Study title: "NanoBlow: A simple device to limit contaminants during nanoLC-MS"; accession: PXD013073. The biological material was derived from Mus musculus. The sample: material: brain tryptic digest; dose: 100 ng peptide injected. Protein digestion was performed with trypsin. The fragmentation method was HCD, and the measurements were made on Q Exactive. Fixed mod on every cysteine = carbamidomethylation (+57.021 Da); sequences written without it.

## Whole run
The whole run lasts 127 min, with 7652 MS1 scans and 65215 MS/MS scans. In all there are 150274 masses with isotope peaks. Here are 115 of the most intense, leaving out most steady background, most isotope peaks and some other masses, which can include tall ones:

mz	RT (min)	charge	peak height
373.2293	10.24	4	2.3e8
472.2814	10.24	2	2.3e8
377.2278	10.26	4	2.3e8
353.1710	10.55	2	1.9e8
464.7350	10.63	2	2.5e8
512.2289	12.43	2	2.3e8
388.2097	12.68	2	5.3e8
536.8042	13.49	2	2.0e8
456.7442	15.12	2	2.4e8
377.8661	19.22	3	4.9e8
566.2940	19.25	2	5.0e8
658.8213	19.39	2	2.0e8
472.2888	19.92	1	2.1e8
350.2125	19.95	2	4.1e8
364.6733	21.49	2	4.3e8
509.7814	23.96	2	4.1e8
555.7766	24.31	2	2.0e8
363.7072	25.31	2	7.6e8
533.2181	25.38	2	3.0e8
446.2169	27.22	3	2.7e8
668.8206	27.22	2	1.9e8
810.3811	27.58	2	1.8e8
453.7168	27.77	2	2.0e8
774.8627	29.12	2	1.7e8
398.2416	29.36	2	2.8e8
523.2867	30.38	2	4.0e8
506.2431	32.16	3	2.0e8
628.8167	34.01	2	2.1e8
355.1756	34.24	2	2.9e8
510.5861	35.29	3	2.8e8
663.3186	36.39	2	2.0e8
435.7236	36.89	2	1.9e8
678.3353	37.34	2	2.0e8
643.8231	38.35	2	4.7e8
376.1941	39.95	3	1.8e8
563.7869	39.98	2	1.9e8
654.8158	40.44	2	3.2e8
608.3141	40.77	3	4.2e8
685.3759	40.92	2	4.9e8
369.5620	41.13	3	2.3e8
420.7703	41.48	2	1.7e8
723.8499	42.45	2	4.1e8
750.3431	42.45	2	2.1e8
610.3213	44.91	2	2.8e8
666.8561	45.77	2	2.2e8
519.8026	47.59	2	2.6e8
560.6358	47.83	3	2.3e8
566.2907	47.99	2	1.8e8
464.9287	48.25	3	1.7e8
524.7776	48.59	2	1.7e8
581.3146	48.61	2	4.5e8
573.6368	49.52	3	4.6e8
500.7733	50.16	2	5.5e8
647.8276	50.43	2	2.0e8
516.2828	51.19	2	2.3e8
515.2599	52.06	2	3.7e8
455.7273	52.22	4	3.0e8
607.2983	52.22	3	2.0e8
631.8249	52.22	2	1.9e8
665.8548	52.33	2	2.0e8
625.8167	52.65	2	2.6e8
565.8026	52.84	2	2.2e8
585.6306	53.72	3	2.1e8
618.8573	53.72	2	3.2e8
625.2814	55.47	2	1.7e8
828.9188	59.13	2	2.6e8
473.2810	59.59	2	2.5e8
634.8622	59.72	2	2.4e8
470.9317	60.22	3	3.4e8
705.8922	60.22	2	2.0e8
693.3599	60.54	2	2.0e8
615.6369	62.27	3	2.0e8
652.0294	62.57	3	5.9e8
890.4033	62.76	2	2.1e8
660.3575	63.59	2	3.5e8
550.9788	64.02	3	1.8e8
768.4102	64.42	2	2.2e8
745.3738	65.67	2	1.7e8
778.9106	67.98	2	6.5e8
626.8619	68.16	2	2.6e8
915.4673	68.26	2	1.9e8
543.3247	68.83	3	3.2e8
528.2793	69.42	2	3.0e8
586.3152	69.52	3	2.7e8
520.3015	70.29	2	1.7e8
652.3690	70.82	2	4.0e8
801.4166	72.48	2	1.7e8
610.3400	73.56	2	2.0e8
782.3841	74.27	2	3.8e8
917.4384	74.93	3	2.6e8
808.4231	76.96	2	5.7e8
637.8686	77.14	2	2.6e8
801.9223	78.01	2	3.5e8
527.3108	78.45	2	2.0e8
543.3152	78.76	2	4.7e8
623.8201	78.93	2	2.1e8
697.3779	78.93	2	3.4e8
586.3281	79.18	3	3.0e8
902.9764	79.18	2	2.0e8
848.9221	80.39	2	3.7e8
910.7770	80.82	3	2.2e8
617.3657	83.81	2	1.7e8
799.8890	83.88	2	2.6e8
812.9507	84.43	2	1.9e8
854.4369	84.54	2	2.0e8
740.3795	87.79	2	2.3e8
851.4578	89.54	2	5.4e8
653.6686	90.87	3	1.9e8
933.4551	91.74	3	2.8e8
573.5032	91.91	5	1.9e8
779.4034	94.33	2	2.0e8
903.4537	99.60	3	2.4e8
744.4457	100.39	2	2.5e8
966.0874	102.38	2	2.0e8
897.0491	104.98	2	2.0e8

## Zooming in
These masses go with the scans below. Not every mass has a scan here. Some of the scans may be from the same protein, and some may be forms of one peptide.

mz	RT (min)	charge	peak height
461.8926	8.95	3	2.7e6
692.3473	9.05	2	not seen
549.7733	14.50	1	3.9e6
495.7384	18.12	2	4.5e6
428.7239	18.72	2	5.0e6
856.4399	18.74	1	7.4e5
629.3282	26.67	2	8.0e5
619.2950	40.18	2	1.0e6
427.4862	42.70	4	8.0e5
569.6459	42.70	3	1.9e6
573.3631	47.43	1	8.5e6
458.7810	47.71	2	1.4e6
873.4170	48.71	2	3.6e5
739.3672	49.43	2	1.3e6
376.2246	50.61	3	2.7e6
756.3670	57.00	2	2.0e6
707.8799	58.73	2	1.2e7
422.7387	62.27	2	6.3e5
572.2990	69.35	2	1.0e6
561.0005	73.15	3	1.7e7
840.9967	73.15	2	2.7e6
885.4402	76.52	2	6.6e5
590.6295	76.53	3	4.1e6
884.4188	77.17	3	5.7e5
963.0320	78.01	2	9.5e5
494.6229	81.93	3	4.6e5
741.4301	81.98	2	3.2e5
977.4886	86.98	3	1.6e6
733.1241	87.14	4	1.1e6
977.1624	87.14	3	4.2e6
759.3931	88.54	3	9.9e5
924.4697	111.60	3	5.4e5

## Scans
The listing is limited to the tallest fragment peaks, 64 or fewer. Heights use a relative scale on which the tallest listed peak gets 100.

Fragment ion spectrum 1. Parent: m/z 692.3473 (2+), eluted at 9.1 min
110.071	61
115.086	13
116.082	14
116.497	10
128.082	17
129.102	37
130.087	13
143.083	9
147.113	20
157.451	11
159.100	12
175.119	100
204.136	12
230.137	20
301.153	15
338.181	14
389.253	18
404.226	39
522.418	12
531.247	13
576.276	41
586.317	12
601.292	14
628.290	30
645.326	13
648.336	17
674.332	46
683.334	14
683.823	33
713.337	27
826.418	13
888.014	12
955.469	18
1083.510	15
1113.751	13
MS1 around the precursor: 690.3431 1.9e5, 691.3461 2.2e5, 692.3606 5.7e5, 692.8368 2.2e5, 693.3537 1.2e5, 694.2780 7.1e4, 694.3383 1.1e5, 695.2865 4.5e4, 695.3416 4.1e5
Identified fragments: 110.071 (imm(H)); 175.119 (y1); 301.153 (b3); 404.226 (y3); 576.276 (y5); 628.290 (y11++); 683.334 (parent-H2O++); 683.823 (parent-NH3++); 713.337 (y6); 826.418 (y7); 955.469 (y8); 1083.510 (y9)
Putative peptide: KGDQELHGDQTR
Reliability: strong, 90%
Protein: Cell adhesion molecule 3 (Cadm3, Q99N28)

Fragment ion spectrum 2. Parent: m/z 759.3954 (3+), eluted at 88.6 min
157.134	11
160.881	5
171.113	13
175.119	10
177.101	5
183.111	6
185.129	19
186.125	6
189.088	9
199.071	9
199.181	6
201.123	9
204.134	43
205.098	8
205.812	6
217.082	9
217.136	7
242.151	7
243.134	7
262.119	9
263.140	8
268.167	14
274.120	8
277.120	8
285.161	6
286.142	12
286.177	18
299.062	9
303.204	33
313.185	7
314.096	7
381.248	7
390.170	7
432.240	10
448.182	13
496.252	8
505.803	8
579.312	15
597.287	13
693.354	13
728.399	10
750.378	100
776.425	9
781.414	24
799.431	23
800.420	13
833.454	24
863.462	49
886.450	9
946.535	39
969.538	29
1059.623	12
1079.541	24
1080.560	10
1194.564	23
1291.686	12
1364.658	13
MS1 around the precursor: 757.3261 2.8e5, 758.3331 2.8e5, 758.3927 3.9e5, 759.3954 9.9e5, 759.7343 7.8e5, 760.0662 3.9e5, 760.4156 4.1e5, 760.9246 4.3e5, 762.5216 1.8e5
Identified fragments: 157.134 (a2); 171.113 (internal LG); 185.129 (b2); 186.125 (y2-H2O); 189.088 (internal SE-CO); 199.071 (internal SE-H2O); 204.134 (y2); 217.082 (internal SE); 242.151 (internal ALG); 243.134 (internal EI); 262.119 (internal NF); 268.167 (b3-H2O); 277.120 (internal FE); 286.142 (internal GLD); 286.177 (b3); 303.204 (y3); 313.185 (internal QAL); 381.248 (b4-H2O); 432.240 (y4); 448.182 (internal GNFE); 579.312 (y5); 693.354 (y6); 728.399 (b8); 750.378 (y7); 781.414 (b9-H2O); 799.431 (b9); 863.462 (y8); 969.538 (b11); 1079.541 (y10); 1194.564 (y11); 1364.658 (y13)
Putative peptide: LATLGGSQALGLDSEIGNFEVGK
Reliability: very strong, 99%
Protein: Guanine deaminase (Gda, Q9R111)

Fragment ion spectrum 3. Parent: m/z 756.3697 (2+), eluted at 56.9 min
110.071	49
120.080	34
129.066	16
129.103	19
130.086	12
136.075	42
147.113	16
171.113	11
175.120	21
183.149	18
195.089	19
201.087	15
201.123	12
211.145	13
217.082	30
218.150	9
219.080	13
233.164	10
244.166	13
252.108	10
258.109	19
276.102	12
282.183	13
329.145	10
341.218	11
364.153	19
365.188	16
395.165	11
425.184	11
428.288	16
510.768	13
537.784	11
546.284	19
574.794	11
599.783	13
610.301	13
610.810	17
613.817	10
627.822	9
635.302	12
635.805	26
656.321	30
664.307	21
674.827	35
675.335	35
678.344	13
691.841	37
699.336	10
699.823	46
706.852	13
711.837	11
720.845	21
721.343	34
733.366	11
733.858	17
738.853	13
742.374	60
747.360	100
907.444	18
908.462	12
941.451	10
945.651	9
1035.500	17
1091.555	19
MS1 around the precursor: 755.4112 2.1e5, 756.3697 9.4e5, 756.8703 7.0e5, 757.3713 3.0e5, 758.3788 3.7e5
Identified fragments: 120.080 (imm(F)); 129.103 (y1-H2O); 130.086 (y1-NH3); 147.113 (y1); 201.123 (y2-NH3); 217.082 (b2); 218.150 (y2); 364.153 (b3); 365.188 (y3); 574.794 (y10++); 747.360 (parent-H2O++); 907.444 (y8); 1035.500 (y9)
Putative peptide: SEFLQESNLVM[Oxidation]AK
Reliability: strong, 90%
Protein: Tetratricopeptide repeat protein 7B (Ttc7b, E9Q6P5)

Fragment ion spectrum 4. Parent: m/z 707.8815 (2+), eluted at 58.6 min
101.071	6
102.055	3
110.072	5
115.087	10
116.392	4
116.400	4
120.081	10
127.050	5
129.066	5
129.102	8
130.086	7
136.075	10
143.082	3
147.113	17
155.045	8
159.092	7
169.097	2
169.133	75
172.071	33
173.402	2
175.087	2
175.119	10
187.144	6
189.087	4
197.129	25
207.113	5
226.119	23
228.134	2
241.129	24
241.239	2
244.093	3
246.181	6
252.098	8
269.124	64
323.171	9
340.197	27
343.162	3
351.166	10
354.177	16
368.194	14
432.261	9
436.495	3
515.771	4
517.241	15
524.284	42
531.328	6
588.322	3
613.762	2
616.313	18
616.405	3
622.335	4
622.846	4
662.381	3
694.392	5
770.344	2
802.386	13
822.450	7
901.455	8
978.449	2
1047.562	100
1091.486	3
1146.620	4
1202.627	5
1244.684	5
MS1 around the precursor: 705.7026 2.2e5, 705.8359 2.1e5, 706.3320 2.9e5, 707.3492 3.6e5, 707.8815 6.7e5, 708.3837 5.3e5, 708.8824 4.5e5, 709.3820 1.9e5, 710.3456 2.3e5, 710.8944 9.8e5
Identified fragments: 101.071 (imm(Q)); 129.102 (y1-H2O); 130.086 (y1-NH3); 136.075 (imm(Y)); 147.113 (y1); 155.045 (b2-NH3); 159.092 (imm(W)); 169.133 (internal PV-CO); 172.071 (b2); 197.129 (internal PV); 226.119 (internal PQ); 241.129 (a3); 246.181 (y2); 252.098 (b3-NH3); 269.124 (b3); 340.197 (a4); 351.166 (b4-NH3); 354.177 (internal PQQ); 368.194 (b4); 432.261 (y3); 515.771 (y8-NH3++); 517.241 (internal PQQY); 524.284 (y8++); 531.328 (y4); 616.313 (internal PQQYV); 694.392 (y5); 802.386 (internal PQQYVW); 822.450 (y6); 1047.562 (y8); 1146.620 (y9)
Putative peptide: GNPVPQQYVWVK
Reliability: very strong, 99%
Protein: Cell adhesion molecule 3 (Cadm3, Q99N28)

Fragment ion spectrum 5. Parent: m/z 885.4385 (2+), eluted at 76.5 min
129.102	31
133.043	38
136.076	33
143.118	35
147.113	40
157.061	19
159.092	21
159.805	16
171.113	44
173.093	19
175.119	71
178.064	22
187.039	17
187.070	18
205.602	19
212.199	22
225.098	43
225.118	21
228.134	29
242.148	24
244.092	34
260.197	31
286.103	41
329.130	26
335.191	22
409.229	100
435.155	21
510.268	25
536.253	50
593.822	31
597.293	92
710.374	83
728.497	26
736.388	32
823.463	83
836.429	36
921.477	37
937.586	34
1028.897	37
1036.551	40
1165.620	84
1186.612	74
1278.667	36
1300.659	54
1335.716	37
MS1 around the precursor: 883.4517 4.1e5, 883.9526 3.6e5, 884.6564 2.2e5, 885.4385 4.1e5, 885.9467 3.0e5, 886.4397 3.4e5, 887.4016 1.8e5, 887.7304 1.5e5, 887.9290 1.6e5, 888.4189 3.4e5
Identified fragments: 157.061 (b2-H2O); 175.119 (y1); 286.103 (b3-H2O); 409.229 (y3); 435.155 (b4); 510.268 (y9-NH3++); 597.293 (y5); 710.374 (y6); 823.463 (y7); 1165.620 (y10); 1335.716 (y12)
Putative peptide: SSEMGIENVILGMPHR
Reliability: strong, 90%
Protein: 2-oxoglutarate dehydrogenase-like, mitochondrial (Ogdhl, B2RXT3)

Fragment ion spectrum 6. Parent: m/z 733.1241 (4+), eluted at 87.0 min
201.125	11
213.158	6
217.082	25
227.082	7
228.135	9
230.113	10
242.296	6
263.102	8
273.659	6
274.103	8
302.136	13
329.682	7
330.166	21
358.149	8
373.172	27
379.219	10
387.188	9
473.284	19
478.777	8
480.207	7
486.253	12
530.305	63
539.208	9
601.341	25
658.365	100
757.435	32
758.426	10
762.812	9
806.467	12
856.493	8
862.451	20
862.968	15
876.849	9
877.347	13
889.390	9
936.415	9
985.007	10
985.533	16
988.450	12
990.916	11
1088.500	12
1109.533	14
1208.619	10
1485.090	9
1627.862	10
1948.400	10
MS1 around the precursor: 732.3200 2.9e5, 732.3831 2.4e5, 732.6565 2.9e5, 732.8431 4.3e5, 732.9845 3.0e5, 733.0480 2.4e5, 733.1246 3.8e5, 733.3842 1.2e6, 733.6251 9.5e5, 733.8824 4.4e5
Identified fragments: 201.125 (internal IS); 228.135 (internal VGA); 230.113 (internal TQ); 263.102 (internal FD); 274.103 (internal SDA); 302.136 (b3); 329.682 (y8++); 373.172 (b4); 379.219 (y9++); 387.188 (internal SDAI); 473.284 (y5); 480.207 (internal STQY); 486.253 (b5); 530.305 (y6); 601.341 (y7); 658.365 (y8); 757.435 (y9); 856.493 (y10)
Putative peptide: VSDAISTQYPVVDHEFDAVVVGAGGAGLR
Reliability: strong, 90%
Protein: Succinate dehydrogenase [ubiquinone] flavoprotein subunit, mitochondrial (Sdha, Q8K2B3)

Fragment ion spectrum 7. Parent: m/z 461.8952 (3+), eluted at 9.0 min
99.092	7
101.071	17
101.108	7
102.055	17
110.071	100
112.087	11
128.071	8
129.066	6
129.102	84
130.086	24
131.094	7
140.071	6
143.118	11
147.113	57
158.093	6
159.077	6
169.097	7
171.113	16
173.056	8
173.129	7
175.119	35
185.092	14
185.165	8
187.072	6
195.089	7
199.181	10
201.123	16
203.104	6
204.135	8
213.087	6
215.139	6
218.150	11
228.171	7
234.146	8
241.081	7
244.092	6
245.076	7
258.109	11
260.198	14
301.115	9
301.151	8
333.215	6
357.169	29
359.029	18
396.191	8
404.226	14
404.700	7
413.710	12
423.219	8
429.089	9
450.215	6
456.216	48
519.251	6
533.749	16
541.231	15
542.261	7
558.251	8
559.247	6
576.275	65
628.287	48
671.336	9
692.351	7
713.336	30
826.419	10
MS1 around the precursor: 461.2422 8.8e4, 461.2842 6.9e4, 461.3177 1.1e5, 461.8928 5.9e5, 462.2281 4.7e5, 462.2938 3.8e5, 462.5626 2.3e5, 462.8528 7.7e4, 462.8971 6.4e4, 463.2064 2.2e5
The same neutral mass as scan 1, at another charge and at about the same time. The peaks in common include scan 1's b3, y1, y3, y5, y6, y7 and y11++.
Identified fragments: 101.071 (imm(Q)); 101.108 (a1); 102.055 (imm(E)); 110.071 (imm(H)); 112.087 (imm(R-NH3)); 158.093 (y1-NH3); 169.097 (b2-NH3); 173.056 (internal GD); 175.119 (y1); 195.089 (internal HG); 244.092 (internal DQ); 258.109 (internal QE); 301.115 (internal GDQ); 301.151 (b3); 357.169 (y6++); 396.191 (b7-NH3++); 404.226 (y3); 404.700 (b7++); 413.710 (y7++); 456.216 (parent-NH3+++); 519.251 (y4); 533.749 (y9-NH3++); 541.231 (b5-NH3); 542.261 (y9++); 558.251 (b5); 559.247 (y5-NH3); 576.275 (y5); 628.287 (y11++); 671.336 (b6); 713.336 (y6); 826.419 (y7)
Putative peptide: KGDQELHGDQTR
Reliability: very strong, 99%
Protein: Cell adhesion molecule 3 (Cadm3, Q99N28)

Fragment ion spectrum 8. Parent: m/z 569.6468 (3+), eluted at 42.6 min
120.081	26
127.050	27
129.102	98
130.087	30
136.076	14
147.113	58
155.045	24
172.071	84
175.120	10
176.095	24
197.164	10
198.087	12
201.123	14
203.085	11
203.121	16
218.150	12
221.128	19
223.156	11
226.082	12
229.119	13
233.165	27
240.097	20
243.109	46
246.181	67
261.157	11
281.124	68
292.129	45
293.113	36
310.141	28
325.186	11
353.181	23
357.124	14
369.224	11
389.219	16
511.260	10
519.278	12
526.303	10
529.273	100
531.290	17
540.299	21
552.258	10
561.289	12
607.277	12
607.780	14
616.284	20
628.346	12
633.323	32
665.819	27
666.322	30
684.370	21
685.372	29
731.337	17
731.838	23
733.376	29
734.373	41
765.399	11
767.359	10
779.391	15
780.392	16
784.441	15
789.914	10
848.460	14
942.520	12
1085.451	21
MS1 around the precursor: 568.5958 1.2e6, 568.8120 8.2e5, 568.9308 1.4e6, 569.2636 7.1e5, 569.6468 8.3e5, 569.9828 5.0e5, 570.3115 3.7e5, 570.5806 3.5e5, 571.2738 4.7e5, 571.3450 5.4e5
Identified fragments: 129.102 (y1-H2O); 130.087 (y1-NH3); 147.113 (y1); 261.157 (y2); 529.273 (y6); 531.290 (b10-H2O++); 540.299 (b10++); 628.346 (y7); 733.376 (y15++); 765.399 (y8); 789.914 (y16++); 942.520 (b9)
Putative peptide: KIGSLDNITHVPGGGNK
Reliability: strong, 90%
Protein: Microtubule-associated protein tau (Mapt, P10637)

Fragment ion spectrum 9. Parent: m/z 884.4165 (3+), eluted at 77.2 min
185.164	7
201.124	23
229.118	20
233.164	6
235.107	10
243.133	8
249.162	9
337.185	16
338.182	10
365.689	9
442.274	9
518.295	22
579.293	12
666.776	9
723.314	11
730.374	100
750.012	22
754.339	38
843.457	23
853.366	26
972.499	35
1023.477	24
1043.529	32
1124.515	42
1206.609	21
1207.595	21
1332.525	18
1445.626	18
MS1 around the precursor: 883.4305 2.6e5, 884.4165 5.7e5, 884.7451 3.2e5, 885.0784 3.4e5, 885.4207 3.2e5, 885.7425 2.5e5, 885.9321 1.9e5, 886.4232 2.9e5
Identified fragments: 201.124 (internal LS); 229.118 (internal DI); 235.107 (internal YA); 243.133 (internal IE); 338.182 (b3); 365.689 (y6++); 518.295 (y4); 666.776 (b12++); 723.314 (b13++); 730.374 (y6); 843.457 (y7); 972.499 (y8); 1043.529 (y9); 1206.609 (y10); 1332.525 (b12); 1445.626 (b13)
Putative peptide: SHLSESCSIESDIYAEIPDETLR
Reliability: strong, 90%
Protein: Protein-tyrosine kinase 2-beta (Ptk2b, Q9QVP9)

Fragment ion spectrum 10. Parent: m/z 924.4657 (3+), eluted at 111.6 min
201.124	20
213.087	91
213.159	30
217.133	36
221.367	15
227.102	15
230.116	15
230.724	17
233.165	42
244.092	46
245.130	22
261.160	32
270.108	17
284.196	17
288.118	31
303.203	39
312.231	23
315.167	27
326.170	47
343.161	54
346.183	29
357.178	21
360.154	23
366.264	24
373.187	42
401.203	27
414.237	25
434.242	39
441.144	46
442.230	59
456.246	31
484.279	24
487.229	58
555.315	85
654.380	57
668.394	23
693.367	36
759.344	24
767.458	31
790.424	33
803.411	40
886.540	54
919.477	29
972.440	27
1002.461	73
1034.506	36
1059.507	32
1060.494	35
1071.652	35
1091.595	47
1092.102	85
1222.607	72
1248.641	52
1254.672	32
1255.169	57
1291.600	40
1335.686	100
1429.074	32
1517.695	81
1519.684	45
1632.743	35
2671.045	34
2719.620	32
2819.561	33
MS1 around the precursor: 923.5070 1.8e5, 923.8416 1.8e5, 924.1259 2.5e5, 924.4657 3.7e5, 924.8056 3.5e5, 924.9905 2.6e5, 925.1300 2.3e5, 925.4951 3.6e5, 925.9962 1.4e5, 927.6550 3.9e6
Identified fragments: 244.092 (b3); 303.203 (y3); 315.167 (a4); 343.161 (b4); 373.187 (internal PFQ); 414.237 (a5); 434.242 (y4); 442.230 (b5); 487.229 (internal PFQN); 555.315 (b6); 654.380 (b7); 759.344 (y13++); 767.458 (b8); 790.424 (y7); 919.477 (y8); 1002.461 (y17++); 1034.506 (y9); 1291.600 (y11); 1517.695 (y13)
Putative peptide: AGDVVLVIPFQNPEEQDEGWLMGVK at M+1
Reliability: weak, 45%
Other contenders: AGDVVLVIPFQN[Deamidated]PEEQDEGWLMGVK - very weak, 35%; AGDVVLVIPFQ[Deamidated]NPEEQDEGWLMGVK - very weak, 10%
Protein: Myc box-dependent-interacting protein 1 (Bin1, O08539)

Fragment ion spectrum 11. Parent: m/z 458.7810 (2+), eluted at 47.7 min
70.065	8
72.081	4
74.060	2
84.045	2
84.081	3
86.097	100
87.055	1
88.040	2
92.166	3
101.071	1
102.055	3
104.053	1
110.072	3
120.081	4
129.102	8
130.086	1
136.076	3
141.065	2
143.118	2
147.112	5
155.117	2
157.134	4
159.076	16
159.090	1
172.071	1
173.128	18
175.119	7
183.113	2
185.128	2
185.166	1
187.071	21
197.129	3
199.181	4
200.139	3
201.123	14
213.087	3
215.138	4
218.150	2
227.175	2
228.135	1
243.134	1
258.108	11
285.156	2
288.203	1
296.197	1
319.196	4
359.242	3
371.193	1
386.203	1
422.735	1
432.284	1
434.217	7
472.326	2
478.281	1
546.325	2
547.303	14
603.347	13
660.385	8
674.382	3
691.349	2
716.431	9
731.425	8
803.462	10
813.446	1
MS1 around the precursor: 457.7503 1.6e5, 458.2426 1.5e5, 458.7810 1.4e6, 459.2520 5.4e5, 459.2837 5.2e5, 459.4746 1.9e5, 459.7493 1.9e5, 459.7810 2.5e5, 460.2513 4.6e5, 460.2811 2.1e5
Identified fragments: 74.060 (imm(T)); 84.081 (imm(K-NH3)); 86.097 (imm(L/I)); 87.055 (imm(N)); 129.102 (y1-H2O); 130.086 (y1-NH3); 147.112 (y1); 172.071 (internal GN); 173.128 (a2); 183.113 (b2-H2O); 197.129 (internal IT-H2O); 200.139 (y2-H2O); 201.123 (b2); 215.138 (internal IT); 218.150 (y2); 228.135 (internal NI); 285.156 (internal IGN); 296.197 (b3-H2O); 319.196 (y3); 386.203 (internal GNIT); 432.284 (y4); 546.325 (y5); 603.347 (y6); 716.431 (y7); 803.462 (y8)
Putative peptide: LSIGNITAK
Reliability: very strong, 99%
Protein: Adaptin ear-binding coat-associated protein 1 (Necap1, Q9CR95)

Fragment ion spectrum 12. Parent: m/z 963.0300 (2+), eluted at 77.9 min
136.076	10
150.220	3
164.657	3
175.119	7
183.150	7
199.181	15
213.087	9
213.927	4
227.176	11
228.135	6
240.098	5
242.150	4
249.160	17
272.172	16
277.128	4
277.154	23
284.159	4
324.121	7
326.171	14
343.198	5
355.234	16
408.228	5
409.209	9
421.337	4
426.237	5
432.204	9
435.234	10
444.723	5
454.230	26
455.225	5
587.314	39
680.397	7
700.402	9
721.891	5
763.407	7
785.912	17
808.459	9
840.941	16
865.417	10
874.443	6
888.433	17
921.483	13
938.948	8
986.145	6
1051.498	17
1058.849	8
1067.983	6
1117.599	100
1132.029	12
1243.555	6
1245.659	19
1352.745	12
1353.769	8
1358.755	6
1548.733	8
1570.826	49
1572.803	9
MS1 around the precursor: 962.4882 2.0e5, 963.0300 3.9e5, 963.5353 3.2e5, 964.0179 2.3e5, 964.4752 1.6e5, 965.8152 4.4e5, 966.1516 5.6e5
Identified fragments: 136.076 (imm(Y)); 175.119 (y1); 199.181 (a2); 213.087 (internal PD); 227.176 (b2); 242.150 (internal LQ); 249.160 (internal LY-CO); 272.172 (y2); 277.154 (internal LY); 284.159 (internal PVS); 326.171 (internal PDL); 355.234 (b3); 435.234 (y3); 454.230 (internal LQPD); 680.397 (b6); 763.407 (y6); 785.912 (y14++); 808.459 (b7); 840.941 (y15-H2O++); 921.483 (y8); 1117.599 (y10); 1245.659 (y11); 1358.755 (y12); 1570.826 (y14)
Putative peptide: LLQPDLQPVSASQLYPR
Reliability: very strong, 99%
Protein: Dynactin subunit 4 (Dctn4, Q8CBY8)

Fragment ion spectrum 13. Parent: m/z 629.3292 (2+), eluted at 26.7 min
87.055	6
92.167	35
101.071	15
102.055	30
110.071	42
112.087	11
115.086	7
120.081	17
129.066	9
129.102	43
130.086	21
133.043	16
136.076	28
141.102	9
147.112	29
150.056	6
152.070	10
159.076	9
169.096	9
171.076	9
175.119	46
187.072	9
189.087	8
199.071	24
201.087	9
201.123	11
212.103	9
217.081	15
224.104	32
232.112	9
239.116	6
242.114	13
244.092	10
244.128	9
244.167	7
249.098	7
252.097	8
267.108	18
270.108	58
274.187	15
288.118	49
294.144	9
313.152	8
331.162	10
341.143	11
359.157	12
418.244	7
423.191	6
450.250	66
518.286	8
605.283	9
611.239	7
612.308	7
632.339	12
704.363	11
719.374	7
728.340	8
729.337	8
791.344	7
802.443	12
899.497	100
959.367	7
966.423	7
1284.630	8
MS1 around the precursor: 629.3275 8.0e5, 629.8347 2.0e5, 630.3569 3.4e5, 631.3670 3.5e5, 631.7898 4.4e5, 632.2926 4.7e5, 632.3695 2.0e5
Identified fragments: 87.055 (imm(N)); 101.071 (imm(Q)); 102.055 (a1); 129.102 (y1-H2O); 130.086 (y1-NH3); 141.102 (internal AP-CO); 147.112 (y1); 159.076 (internal SA); 169.096 (internal AP); 189.087 (a2); 199.071 (b2-H2O); 217.081 (b2); 244.128 (internal ATA); 270.108 (b3-H2O); 288.118 (b3); 331.162 (a4); 341.143 (b4-H2O); 359.157 (b4); 450.250 (y9++); 518.286 (y5); 632.339 (y6); 802.443 (y8); 899.497 (y9)
Putative peptide: ESAAPGLNATAQK
Reliability: very strong, 99%
Protein: G protein-regulated inducer of neurite outgrowth 3 (Gprin3, Q8BWS5)

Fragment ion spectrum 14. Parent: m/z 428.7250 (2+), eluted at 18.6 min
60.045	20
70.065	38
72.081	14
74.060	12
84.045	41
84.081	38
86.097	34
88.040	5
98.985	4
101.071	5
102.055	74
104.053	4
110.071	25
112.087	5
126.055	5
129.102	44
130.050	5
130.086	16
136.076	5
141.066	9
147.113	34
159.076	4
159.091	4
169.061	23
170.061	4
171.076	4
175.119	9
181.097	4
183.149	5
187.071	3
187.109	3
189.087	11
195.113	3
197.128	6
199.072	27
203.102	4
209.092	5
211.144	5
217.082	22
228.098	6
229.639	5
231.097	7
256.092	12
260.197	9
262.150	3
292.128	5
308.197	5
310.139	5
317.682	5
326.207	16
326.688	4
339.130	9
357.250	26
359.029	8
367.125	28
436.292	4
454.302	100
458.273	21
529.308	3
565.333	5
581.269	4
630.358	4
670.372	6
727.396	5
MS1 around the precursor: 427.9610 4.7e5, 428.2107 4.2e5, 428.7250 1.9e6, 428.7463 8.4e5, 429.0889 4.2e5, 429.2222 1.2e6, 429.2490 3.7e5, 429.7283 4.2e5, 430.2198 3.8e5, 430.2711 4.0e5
Identified fragments: 60.045 (imm(S)); 70.065 (imm(P)); 84.045 (imm(E-H2O)); 84.081 (imm(K-NH3)); 86.097 (imm(L/I)); 102.055 (a1); 129.102 (y1-H2O); 130.086 (y1-NH3); 147.113 (y1); 159.076 (a2); 169.061 (b2-H2O); 183.149 (internal PL-CO); 187.071 (b2); 189.087 (internal SE-CO); 195.113 (internal PP); 199.072 (internal SE-H2O); 211.144 (internal PL); 217.082 (internal SE); 256.092 (b3-H2O); 260.197 (y2); 308.197 (internal PPL); 326.688 (y6-H2O++); 357.250 (y3); 436.292 (y4-H2O); 454.302 (y4); 565.333 (y5-H2O); 670.372 (y6); 727.396 (y7)
Putative peptide: EGSEPPLK
Reliability: very strong, 99%
Protein: Cell adhesion molecule 3 (Cadm3, Q99N28)

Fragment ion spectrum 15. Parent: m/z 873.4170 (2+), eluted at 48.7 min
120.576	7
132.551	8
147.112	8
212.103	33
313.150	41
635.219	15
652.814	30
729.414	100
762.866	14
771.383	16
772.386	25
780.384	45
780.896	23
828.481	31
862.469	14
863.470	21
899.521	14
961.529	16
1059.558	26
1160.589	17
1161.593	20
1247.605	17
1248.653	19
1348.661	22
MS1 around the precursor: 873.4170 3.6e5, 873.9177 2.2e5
Identified fragments: 147.112 (y1); 212.103 (internal PN); 313.150 (internal PNT); 729.414 (y7); 771.383 (y15-H2O++); 780.384 (y15++); 828.481 (y8); 899.521 (y9); 1059.558 (y10); 1160.589 (y11); 1161.593 (y11 isotope); 1348.661 (y13)
Putative peptide: DAPNTSTCAVPEGSLVK
Reliability: strong, 90%
Protein: G protein-regulated inducer of neurite outgrowth 3 (Gprin3, Q8BWS5)

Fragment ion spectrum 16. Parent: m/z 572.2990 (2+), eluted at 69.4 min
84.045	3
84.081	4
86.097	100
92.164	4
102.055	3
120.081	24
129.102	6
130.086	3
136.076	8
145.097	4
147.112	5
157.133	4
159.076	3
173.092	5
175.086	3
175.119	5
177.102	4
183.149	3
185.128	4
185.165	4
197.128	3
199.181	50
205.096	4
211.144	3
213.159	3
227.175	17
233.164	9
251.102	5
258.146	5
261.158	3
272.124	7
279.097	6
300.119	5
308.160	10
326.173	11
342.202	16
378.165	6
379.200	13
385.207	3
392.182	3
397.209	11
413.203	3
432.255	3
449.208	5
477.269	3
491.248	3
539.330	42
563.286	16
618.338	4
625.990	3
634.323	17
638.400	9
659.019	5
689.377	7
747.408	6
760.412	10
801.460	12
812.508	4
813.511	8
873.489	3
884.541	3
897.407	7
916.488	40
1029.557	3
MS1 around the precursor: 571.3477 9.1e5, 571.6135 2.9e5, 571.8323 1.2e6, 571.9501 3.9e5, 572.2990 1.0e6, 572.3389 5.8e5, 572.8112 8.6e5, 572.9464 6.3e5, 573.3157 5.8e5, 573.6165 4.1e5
Identified fragments: 84.045 (imm(E-H2O)); 84.081 (imm(K-NH3)); 86.097 (imm(L/I)); 102.055 (imm(E)); 129.102 (y1-H2O); 130.086 (y1-NH3); 147.112 (y1); 183.149 (a2); 211.144 (b2); 308.160 (b3-H2O); 326.173 (b3); 379.200 (b4-H2O); 397.209 (b4); 634.323 (y5); 747.408 (y6)
Putative peptide: IPDALSERDK
Reliability: strong, 95%
Protein: Sorting nexin-5 (Snx5, Q9D8U8)

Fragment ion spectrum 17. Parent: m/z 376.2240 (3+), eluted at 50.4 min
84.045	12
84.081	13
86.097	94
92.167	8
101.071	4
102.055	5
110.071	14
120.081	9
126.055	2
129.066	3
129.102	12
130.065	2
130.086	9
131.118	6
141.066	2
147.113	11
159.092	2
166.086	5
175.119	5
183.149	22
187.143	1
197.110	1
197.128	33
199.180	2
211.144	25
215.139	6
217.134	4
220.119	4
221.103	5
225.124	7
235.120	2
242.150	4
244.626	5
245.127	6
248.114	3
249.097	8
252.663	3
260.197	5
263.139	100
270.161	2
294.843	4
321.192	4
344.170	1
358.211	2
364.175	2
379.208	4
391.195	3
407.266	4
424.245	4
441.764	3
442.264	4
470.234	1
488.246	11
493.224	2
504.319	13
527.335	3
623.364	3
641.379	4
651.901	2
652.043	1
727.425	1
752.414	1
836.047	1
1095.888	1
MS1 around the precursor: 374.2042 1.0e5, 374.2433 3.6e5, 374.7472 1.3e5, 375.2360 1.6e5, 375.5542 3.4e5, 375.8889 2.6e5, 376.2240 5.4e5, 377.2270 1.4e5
Identified fragments: 84.045 (imm(Q-NH3)); 84.081 (imm(K-NH3)); 86.097 (imm(L/I)); 101.071 (imm(Q)); 110.071 (imm(H)); 120.081 (imm(F)); 129.102 (y1-H2O); 130.086 (y1-NH3); 147.113 (y1); 217.134 (a2); 245.127 (b2); 252.663 (y4++); 260.197 (y2); 294.843 (y7+++); 321.192 (y5++); 358.211 (internal PFL); 379.208 (internal QLH); 407.266 (y3); 441.764 (y7++); 504.319 (y4); 641.379 (y5)
Putative peptide: FPQLHPFLK
Reliability: strong, 90%
Protein: Vomeronasal 2, receptor 82 (Vmn2r82, A0A3B2WCJ4)

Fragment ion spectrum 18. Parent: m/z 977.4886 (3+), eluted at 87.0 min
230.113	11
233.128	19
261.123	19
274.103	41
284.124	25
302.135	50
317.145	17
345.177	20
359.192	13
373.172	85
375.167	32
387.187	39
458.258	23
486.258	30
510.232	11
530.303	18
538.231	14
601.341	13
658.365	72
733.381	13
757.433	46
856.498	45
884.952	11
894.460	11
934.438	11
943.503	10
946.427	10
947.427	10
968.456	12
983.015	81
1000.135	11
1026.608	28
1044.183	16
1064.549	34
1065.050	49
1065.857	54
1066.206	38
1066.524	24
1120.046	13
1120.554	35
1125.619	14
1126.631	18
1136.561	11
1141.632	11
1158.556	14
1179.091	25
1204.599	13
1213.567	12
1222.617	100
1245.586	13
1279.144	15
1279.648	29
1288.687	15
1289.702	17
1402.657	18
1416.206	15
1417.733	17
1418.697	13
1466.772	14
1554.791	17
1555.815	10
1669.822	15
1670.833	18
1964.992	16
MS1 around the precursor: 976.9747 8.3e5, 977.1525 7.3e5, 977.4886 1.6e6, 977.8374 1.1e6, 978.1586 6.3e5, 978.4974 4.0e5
Identified fragments: 230.113 (internal TQ); 233.128 (internal YP-CO); 261.123 (internal YP); 274.103 (internal SDA); 284.124 (b3-H2O); 302.135 (b3); 317.145 (internal STQ); 345.177 (a4); 373.172 (b4); 387.187 (internal SDAI); 458.258 (a5); 486.258 (b5); 530.303 (y6); 601.341 (y7); 658.365 (y8); 757.433 (y9); 856.498 (y10); 884.952 (y18++); 983.015 (y20++); 1026.608 (y12); 1064.549 (y21++); 1065.050 (y21++ isotope); 1120.046 (y22-NH3++); 1120.554 (y22-NH3++ isotope); 1136.561 (b21++); 1141.632 (y13); 1179.091 (y23++); 1222.617 (y24++); 1279.144 (y25++); 1279.648 (y25++ isotope); 1288.687 (y14); 1417.733 (y15); 1554.791 (y16); 1669.822 (y17); 1670.833 (y17 isotope); 1964.992 (y20)
Putative peptide: VSDAISTQYPVVDHEFDAVVVGAGGAGLR at M+1
Reliability: strong, 90%
Protein: Succinate dehydrogenase [ubiquinone] flavoprotein subunit, mitochondrial (Sdha, Q8K2B3)

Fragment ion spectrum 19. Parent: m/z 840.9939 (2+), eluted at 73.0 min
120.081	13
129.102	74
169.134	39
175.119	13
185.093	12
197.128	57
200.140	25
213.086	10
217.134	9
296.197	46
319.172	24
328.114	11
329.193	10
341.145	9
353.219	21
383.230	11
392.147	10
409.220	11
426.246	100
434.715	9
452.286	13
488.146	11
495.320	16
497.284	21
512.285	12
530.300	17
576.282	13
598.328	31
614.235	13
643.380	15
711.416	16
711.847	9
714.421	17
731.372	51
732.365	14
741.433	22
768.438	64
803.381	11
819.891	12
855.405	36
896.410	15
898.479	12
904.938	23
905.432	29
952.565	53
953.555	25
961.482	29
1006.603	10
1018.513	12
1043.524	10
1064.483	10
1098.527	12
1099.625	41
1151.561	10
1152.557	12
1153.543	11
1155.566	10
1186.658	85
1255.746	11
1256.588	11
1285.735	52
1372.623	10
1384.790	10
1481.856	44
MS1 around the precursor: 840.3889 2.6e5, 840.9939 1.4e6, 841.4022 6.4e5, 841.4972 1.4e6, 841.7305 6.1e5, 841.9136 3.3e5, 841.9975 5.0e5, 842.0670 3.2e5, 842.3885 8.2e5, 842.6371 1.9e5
Identified fragments: 120.081 (imm(F)); 169.134 (internal PV-CO); 175.119 (y1); 197.128 (internal PV); 200.140 (b2); 296.197 (internal PVV); 329.193 (y3); 383.230 (internal PVVS); 409.220 (y4-NH3); 426.246 (y4); 497.284 (y5); 530.300 (internal PVVSF); 598.328 (y6); 643.380 (internal PVVSFI); 711.416 (y7); 741.433 (y15++); 768.438 (y8); 952.565 (y10); 953.555 (b10-NH3); 1099.625 (y11); 1186.658 (y12); 1255.746 (b13); 1285.735 (y13); 1384.790 (y14); 1481.856 (y15)
Putative peptide: AKPVVSFIAGITAPPGR
Reliability: very strong, 98%
Protein: Succinate--CoA ligase [ADP/GDP-forming] subunit alpha, mitochondrial (Suclg1, Q9WUM5)

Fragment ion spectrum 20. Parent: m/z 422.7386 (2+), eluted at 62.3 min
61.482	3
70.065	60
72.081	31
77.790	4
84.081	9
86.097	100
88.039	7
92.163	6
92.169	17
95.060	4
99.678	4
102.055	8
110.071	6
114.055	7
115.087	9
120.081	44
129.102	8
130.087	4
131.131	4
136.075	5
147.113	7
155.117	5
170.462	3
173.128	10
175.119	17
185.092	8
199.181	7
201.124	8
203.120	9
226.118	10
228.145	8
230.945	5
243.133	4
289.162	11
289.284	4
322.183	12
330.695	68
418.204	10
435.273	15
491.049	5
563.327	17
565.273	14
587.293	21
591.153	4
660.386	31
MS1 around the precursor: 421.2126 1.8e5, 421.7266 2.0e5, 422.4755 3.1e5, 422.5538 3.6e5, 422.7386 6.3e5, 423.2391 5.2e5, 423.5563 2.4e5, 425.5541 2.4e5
Identified fragments: 70.065 (imm(P)); 86.097 (imm(L/I)); 114.055 (b1); 120.081 (imm(F)); 175.119 (y1); 185.092 (b2); 226.118 (internal PQ); 322.183 (y2); 330.695 (y5++); 435.273 (y3); 563.327 (y4); 660.386 (y5)
Putative peptide: [Acetyl]-AAPQLFR
Reliability: very strong, 99%
Protein: 3-mercaptopyruvate sulfurtransferase (Mpst, Q99J99)

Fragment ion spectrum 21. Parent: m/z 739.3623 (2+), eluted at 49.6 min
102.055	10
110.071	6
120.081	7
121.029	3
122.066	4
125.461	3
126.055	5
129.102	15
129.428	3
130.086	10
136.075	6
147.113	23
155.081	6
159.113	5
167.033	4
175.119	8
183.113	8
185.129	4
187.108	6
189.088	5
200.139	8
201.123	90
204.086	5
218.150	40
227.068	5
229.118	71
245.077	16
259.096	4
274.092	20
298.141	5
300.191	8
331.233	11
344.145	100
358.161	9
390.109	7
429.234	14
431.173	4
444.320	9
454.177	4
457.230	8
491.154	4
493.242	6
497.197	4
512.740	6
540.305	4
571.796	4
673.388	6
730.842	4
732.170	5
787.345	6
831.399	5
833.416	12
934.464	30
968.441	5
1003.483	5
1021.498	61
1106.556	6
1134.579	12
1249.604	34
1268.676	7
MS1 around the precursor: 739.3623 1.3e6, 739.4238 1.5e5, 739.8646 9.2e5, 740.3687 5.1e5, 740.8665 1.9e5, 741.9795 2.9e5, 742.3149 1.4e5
Identified fragments: 102.055 (imm(E)); 129.102 (y1-H2O); 130.086 (y1-NH3); 147.113 (y1); 185.129 (internal IA); 189.088 (internal ST); 200.139 (y2-H2O); 201.123 (a2); 218.150 (y2); 227.068 (internal ED-H2O); 229.118 (b2); 245.077 (internal ED); 331.233 (y3); 344.145 (b3); 358.161 (internal EDL); 390.109 (internal CND); 429.234 (a4); 444.320 (y4); 457.230 (b4); 491.154 (internal TCND); 673.388 (y6); 730.842 (parent-NH3++); 833.416 (y7); 934.464 (y8); 1003.483 (y9-H2O); 1021.498 (y9); 1134.579 (y10); 1249.604 (y11)
Putative peptide: VEDLSTCNDLIAK
Reliability: very strong, 99%
Protein: Oxysterol-binding protein 1 (Osbp, Q3B7Z2)

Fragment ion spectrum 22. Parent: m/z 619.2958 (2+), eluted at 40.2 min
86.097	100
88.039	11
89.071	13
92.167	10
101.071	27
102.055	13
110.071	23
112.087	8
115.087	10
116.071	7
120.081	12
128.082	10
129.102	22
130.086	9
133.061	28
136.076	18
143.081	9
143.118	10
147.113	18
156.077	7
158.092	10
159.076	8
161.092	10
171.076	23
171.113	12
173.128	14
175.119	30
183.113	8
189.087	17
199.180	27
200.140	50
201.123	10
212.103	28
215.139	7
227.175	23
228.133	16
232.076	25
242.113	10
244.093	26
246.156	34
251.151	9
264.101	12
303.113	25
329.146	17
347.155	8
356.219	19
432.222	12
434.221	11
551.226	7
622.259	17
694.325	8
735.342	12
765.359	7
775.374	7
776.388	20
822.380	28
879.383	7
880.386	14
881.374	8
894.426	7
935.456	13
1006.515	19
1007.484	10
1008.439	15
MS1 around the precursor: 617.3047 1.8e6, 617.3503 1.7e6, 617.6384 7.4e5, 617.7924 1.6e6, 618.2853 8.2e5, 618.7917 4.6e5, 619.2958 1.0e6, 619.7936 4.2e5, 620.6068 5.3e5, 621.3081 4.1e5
Identified fragments: 86.097 (imm(L/I)); 102.055 (imm(E)); 112.087 (imm(R-NH3)); 158.092 (y1-NH3); 175.119 (y1); 232.076 (b2); 303.113 (b3); 551.226 (y4); 622.259 (y5); 735.342 (y6); 822.380 (y7); 935.456 (y8)
Putative peptide: ACALSIAESCR
Reliability: very strong, 99%
Protein: Succinate dehydrogenase [ubiquinone] flavoprotein subunit, mitochondrial (Sdha, Q8K2B3)

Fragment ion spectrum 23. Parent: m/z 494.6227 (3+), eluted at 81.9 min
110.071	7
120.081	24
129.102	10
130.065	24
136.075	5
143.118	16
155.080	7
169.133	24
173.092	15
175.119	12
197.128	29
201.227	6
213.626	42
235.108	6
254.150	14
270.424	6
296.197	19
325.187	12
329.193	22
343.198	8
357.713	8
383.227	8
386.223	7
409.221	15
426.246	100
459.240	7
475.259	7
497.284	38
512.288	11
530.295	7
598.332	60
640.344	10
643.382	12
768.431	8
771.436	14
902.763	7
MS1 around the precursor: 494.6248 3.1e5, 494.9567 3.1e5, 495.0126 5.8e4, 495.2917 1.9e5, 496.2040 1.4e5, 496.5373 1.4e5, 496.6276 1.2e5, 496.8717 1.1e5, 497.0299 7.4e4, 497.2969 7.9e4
Relative to scan 19, this peptide measures about 199.13 Da lighter. Recurring here: scan 19's y1, y3, y4, y5, y6 and y8.
Identified fragments: 120.081 (imm(F)); 155.080 (internal PG); 169.133 (a2); 173.092 (internal TA); 175.119 (y1); 197.128 (b2); 213.626 (y4++); 235.108 (internal SF); 296.197 (b3); 329.193 (y3); 343.198 (internal AGIT); 383.227 (b4); 409.221 (y4-NH3); 426.246 (y4); 497.284 (y5); 512.288 (b5-H2O); 530.295 (b5); 598.332 (y6); 643.382 (b6); 768.431 (y8); 771.436 (b8)
Putative peptide: PVVSFIAGITAPPGR
Reliability: very strong, 99%
Protein: Succinate--CoA ligase [ADP/GDP-forming] subunit alpha, mitochondrial (Suclg1, Q9WUM5)

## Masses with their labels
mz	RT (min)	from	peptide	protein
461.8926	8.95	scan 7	KGDQELHGDQTR	Cadm3
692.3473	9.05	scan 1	KGDQELHGDQTR	Cadm3
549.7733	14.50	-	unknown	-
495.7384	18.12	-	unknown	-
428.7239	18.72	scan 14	EGSEPPLK	Cadm3
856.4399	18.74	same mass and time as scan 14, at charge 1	EGSEPPLK	Cadm3
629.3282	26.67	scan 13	ESAAPGLNATAQK	Gprin3
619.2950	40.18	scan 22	ACALSIAESCR	Sdha
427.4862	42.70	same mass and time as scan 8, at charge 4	KIGSLDNITHVPGGGNK	Mapt
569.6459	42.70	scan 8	KIGSLDNITHVPGGGNK	Mapt
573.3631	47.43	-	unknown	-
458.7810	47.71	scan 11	LSIGNITAK	Necap1
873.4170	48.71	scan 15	DAPNTSTCAVPEGSLVK	Gprin3
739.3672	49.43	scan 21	VEDLSTCNDLIAK	Osbp
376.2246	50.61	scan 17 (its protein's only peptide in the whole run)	FPQLHPFLK	Vmn2r82 (rests on one peptide)
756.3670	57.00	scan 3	SEFLQESNLVM[Oxidation]AK	Ttc7b
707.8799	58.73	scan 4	GNPVPQQYVWVK	Cadm3
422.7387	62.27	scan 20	[Acetyl]-AAPQLFR	Mpst
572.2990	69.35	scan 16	IPDALSERDK	Snx5
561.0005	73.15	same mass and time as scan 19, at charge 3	AKPVVSFIAGITAPPGR	Suclg1
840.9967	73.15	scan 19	AKPVVSFIAGITAPPGR	Suclg1
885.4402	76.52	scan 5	SSEMGIENVILGMPHR	Ogdhl
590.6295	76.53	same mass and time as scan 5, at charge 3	SSEMGIENVILGMPHR	Ogdhl
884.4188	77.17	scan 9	SHLSESCSIESDIYAEIPDETLR	Ptk2b
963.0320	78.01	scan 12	LLQPDLQPVSASQLYPR	Dctn4
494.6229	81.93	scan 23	PVVSFIAGITAPPGR	Suclg1
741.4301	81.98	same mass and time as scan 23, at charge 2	PVVSFIAGITAPPGR	Suclg1
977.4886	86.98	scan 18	VSDAISTQYPVVDHEFDAVVVGAGGAGLR at M+1	Sdha
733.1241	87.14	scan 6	VSDAISTQYPVVDHEFDAVVVGAGGAGLR	Sdha
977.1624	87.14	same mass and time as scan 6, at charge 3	VSDAISTQYPVVDHEFDAVVVGAGGAGLR	Sdha
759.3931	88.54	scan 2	LATLGGSQALGLDSEIGNFEVGK	Gda
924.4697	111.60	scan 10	AGDVVLVIPFQNPEEQDEGWLMGVK at M+1 (modification uncertain)	Bin1

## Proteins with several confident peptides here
- Scans 1, 4, 7 and 14: 3 peptides of Cell adhesion molecule 3 (Cadm3, Q99N28). These scans cover residues 165-176 and 256-275 of its 396 residues.
- Scans 6, 18 and 22: 2 peptides of Succinate dehydrogenase [ubiquinone] flavoprotein subunit, mitochondrial (Sdha, Q8K2B3). These scans cover residues 47-75 and 466-476 of its 664 residues.
- Scans 13 and 15: 2 peptides of G protein-regulated inducer of neurite outgrowth 3 (Gprin3, Q8BWS5). These scans cover residues 105-117 and 139-155 of its 763 residues.
- Scans 19 and 23: 2 peptides of Succinate--CoA ligase [ADP/GDP-forming] subunit alpha, mitochondrial (Suclg1, Q9WUM5). These scans cover residues 279-295 of its 346 residues.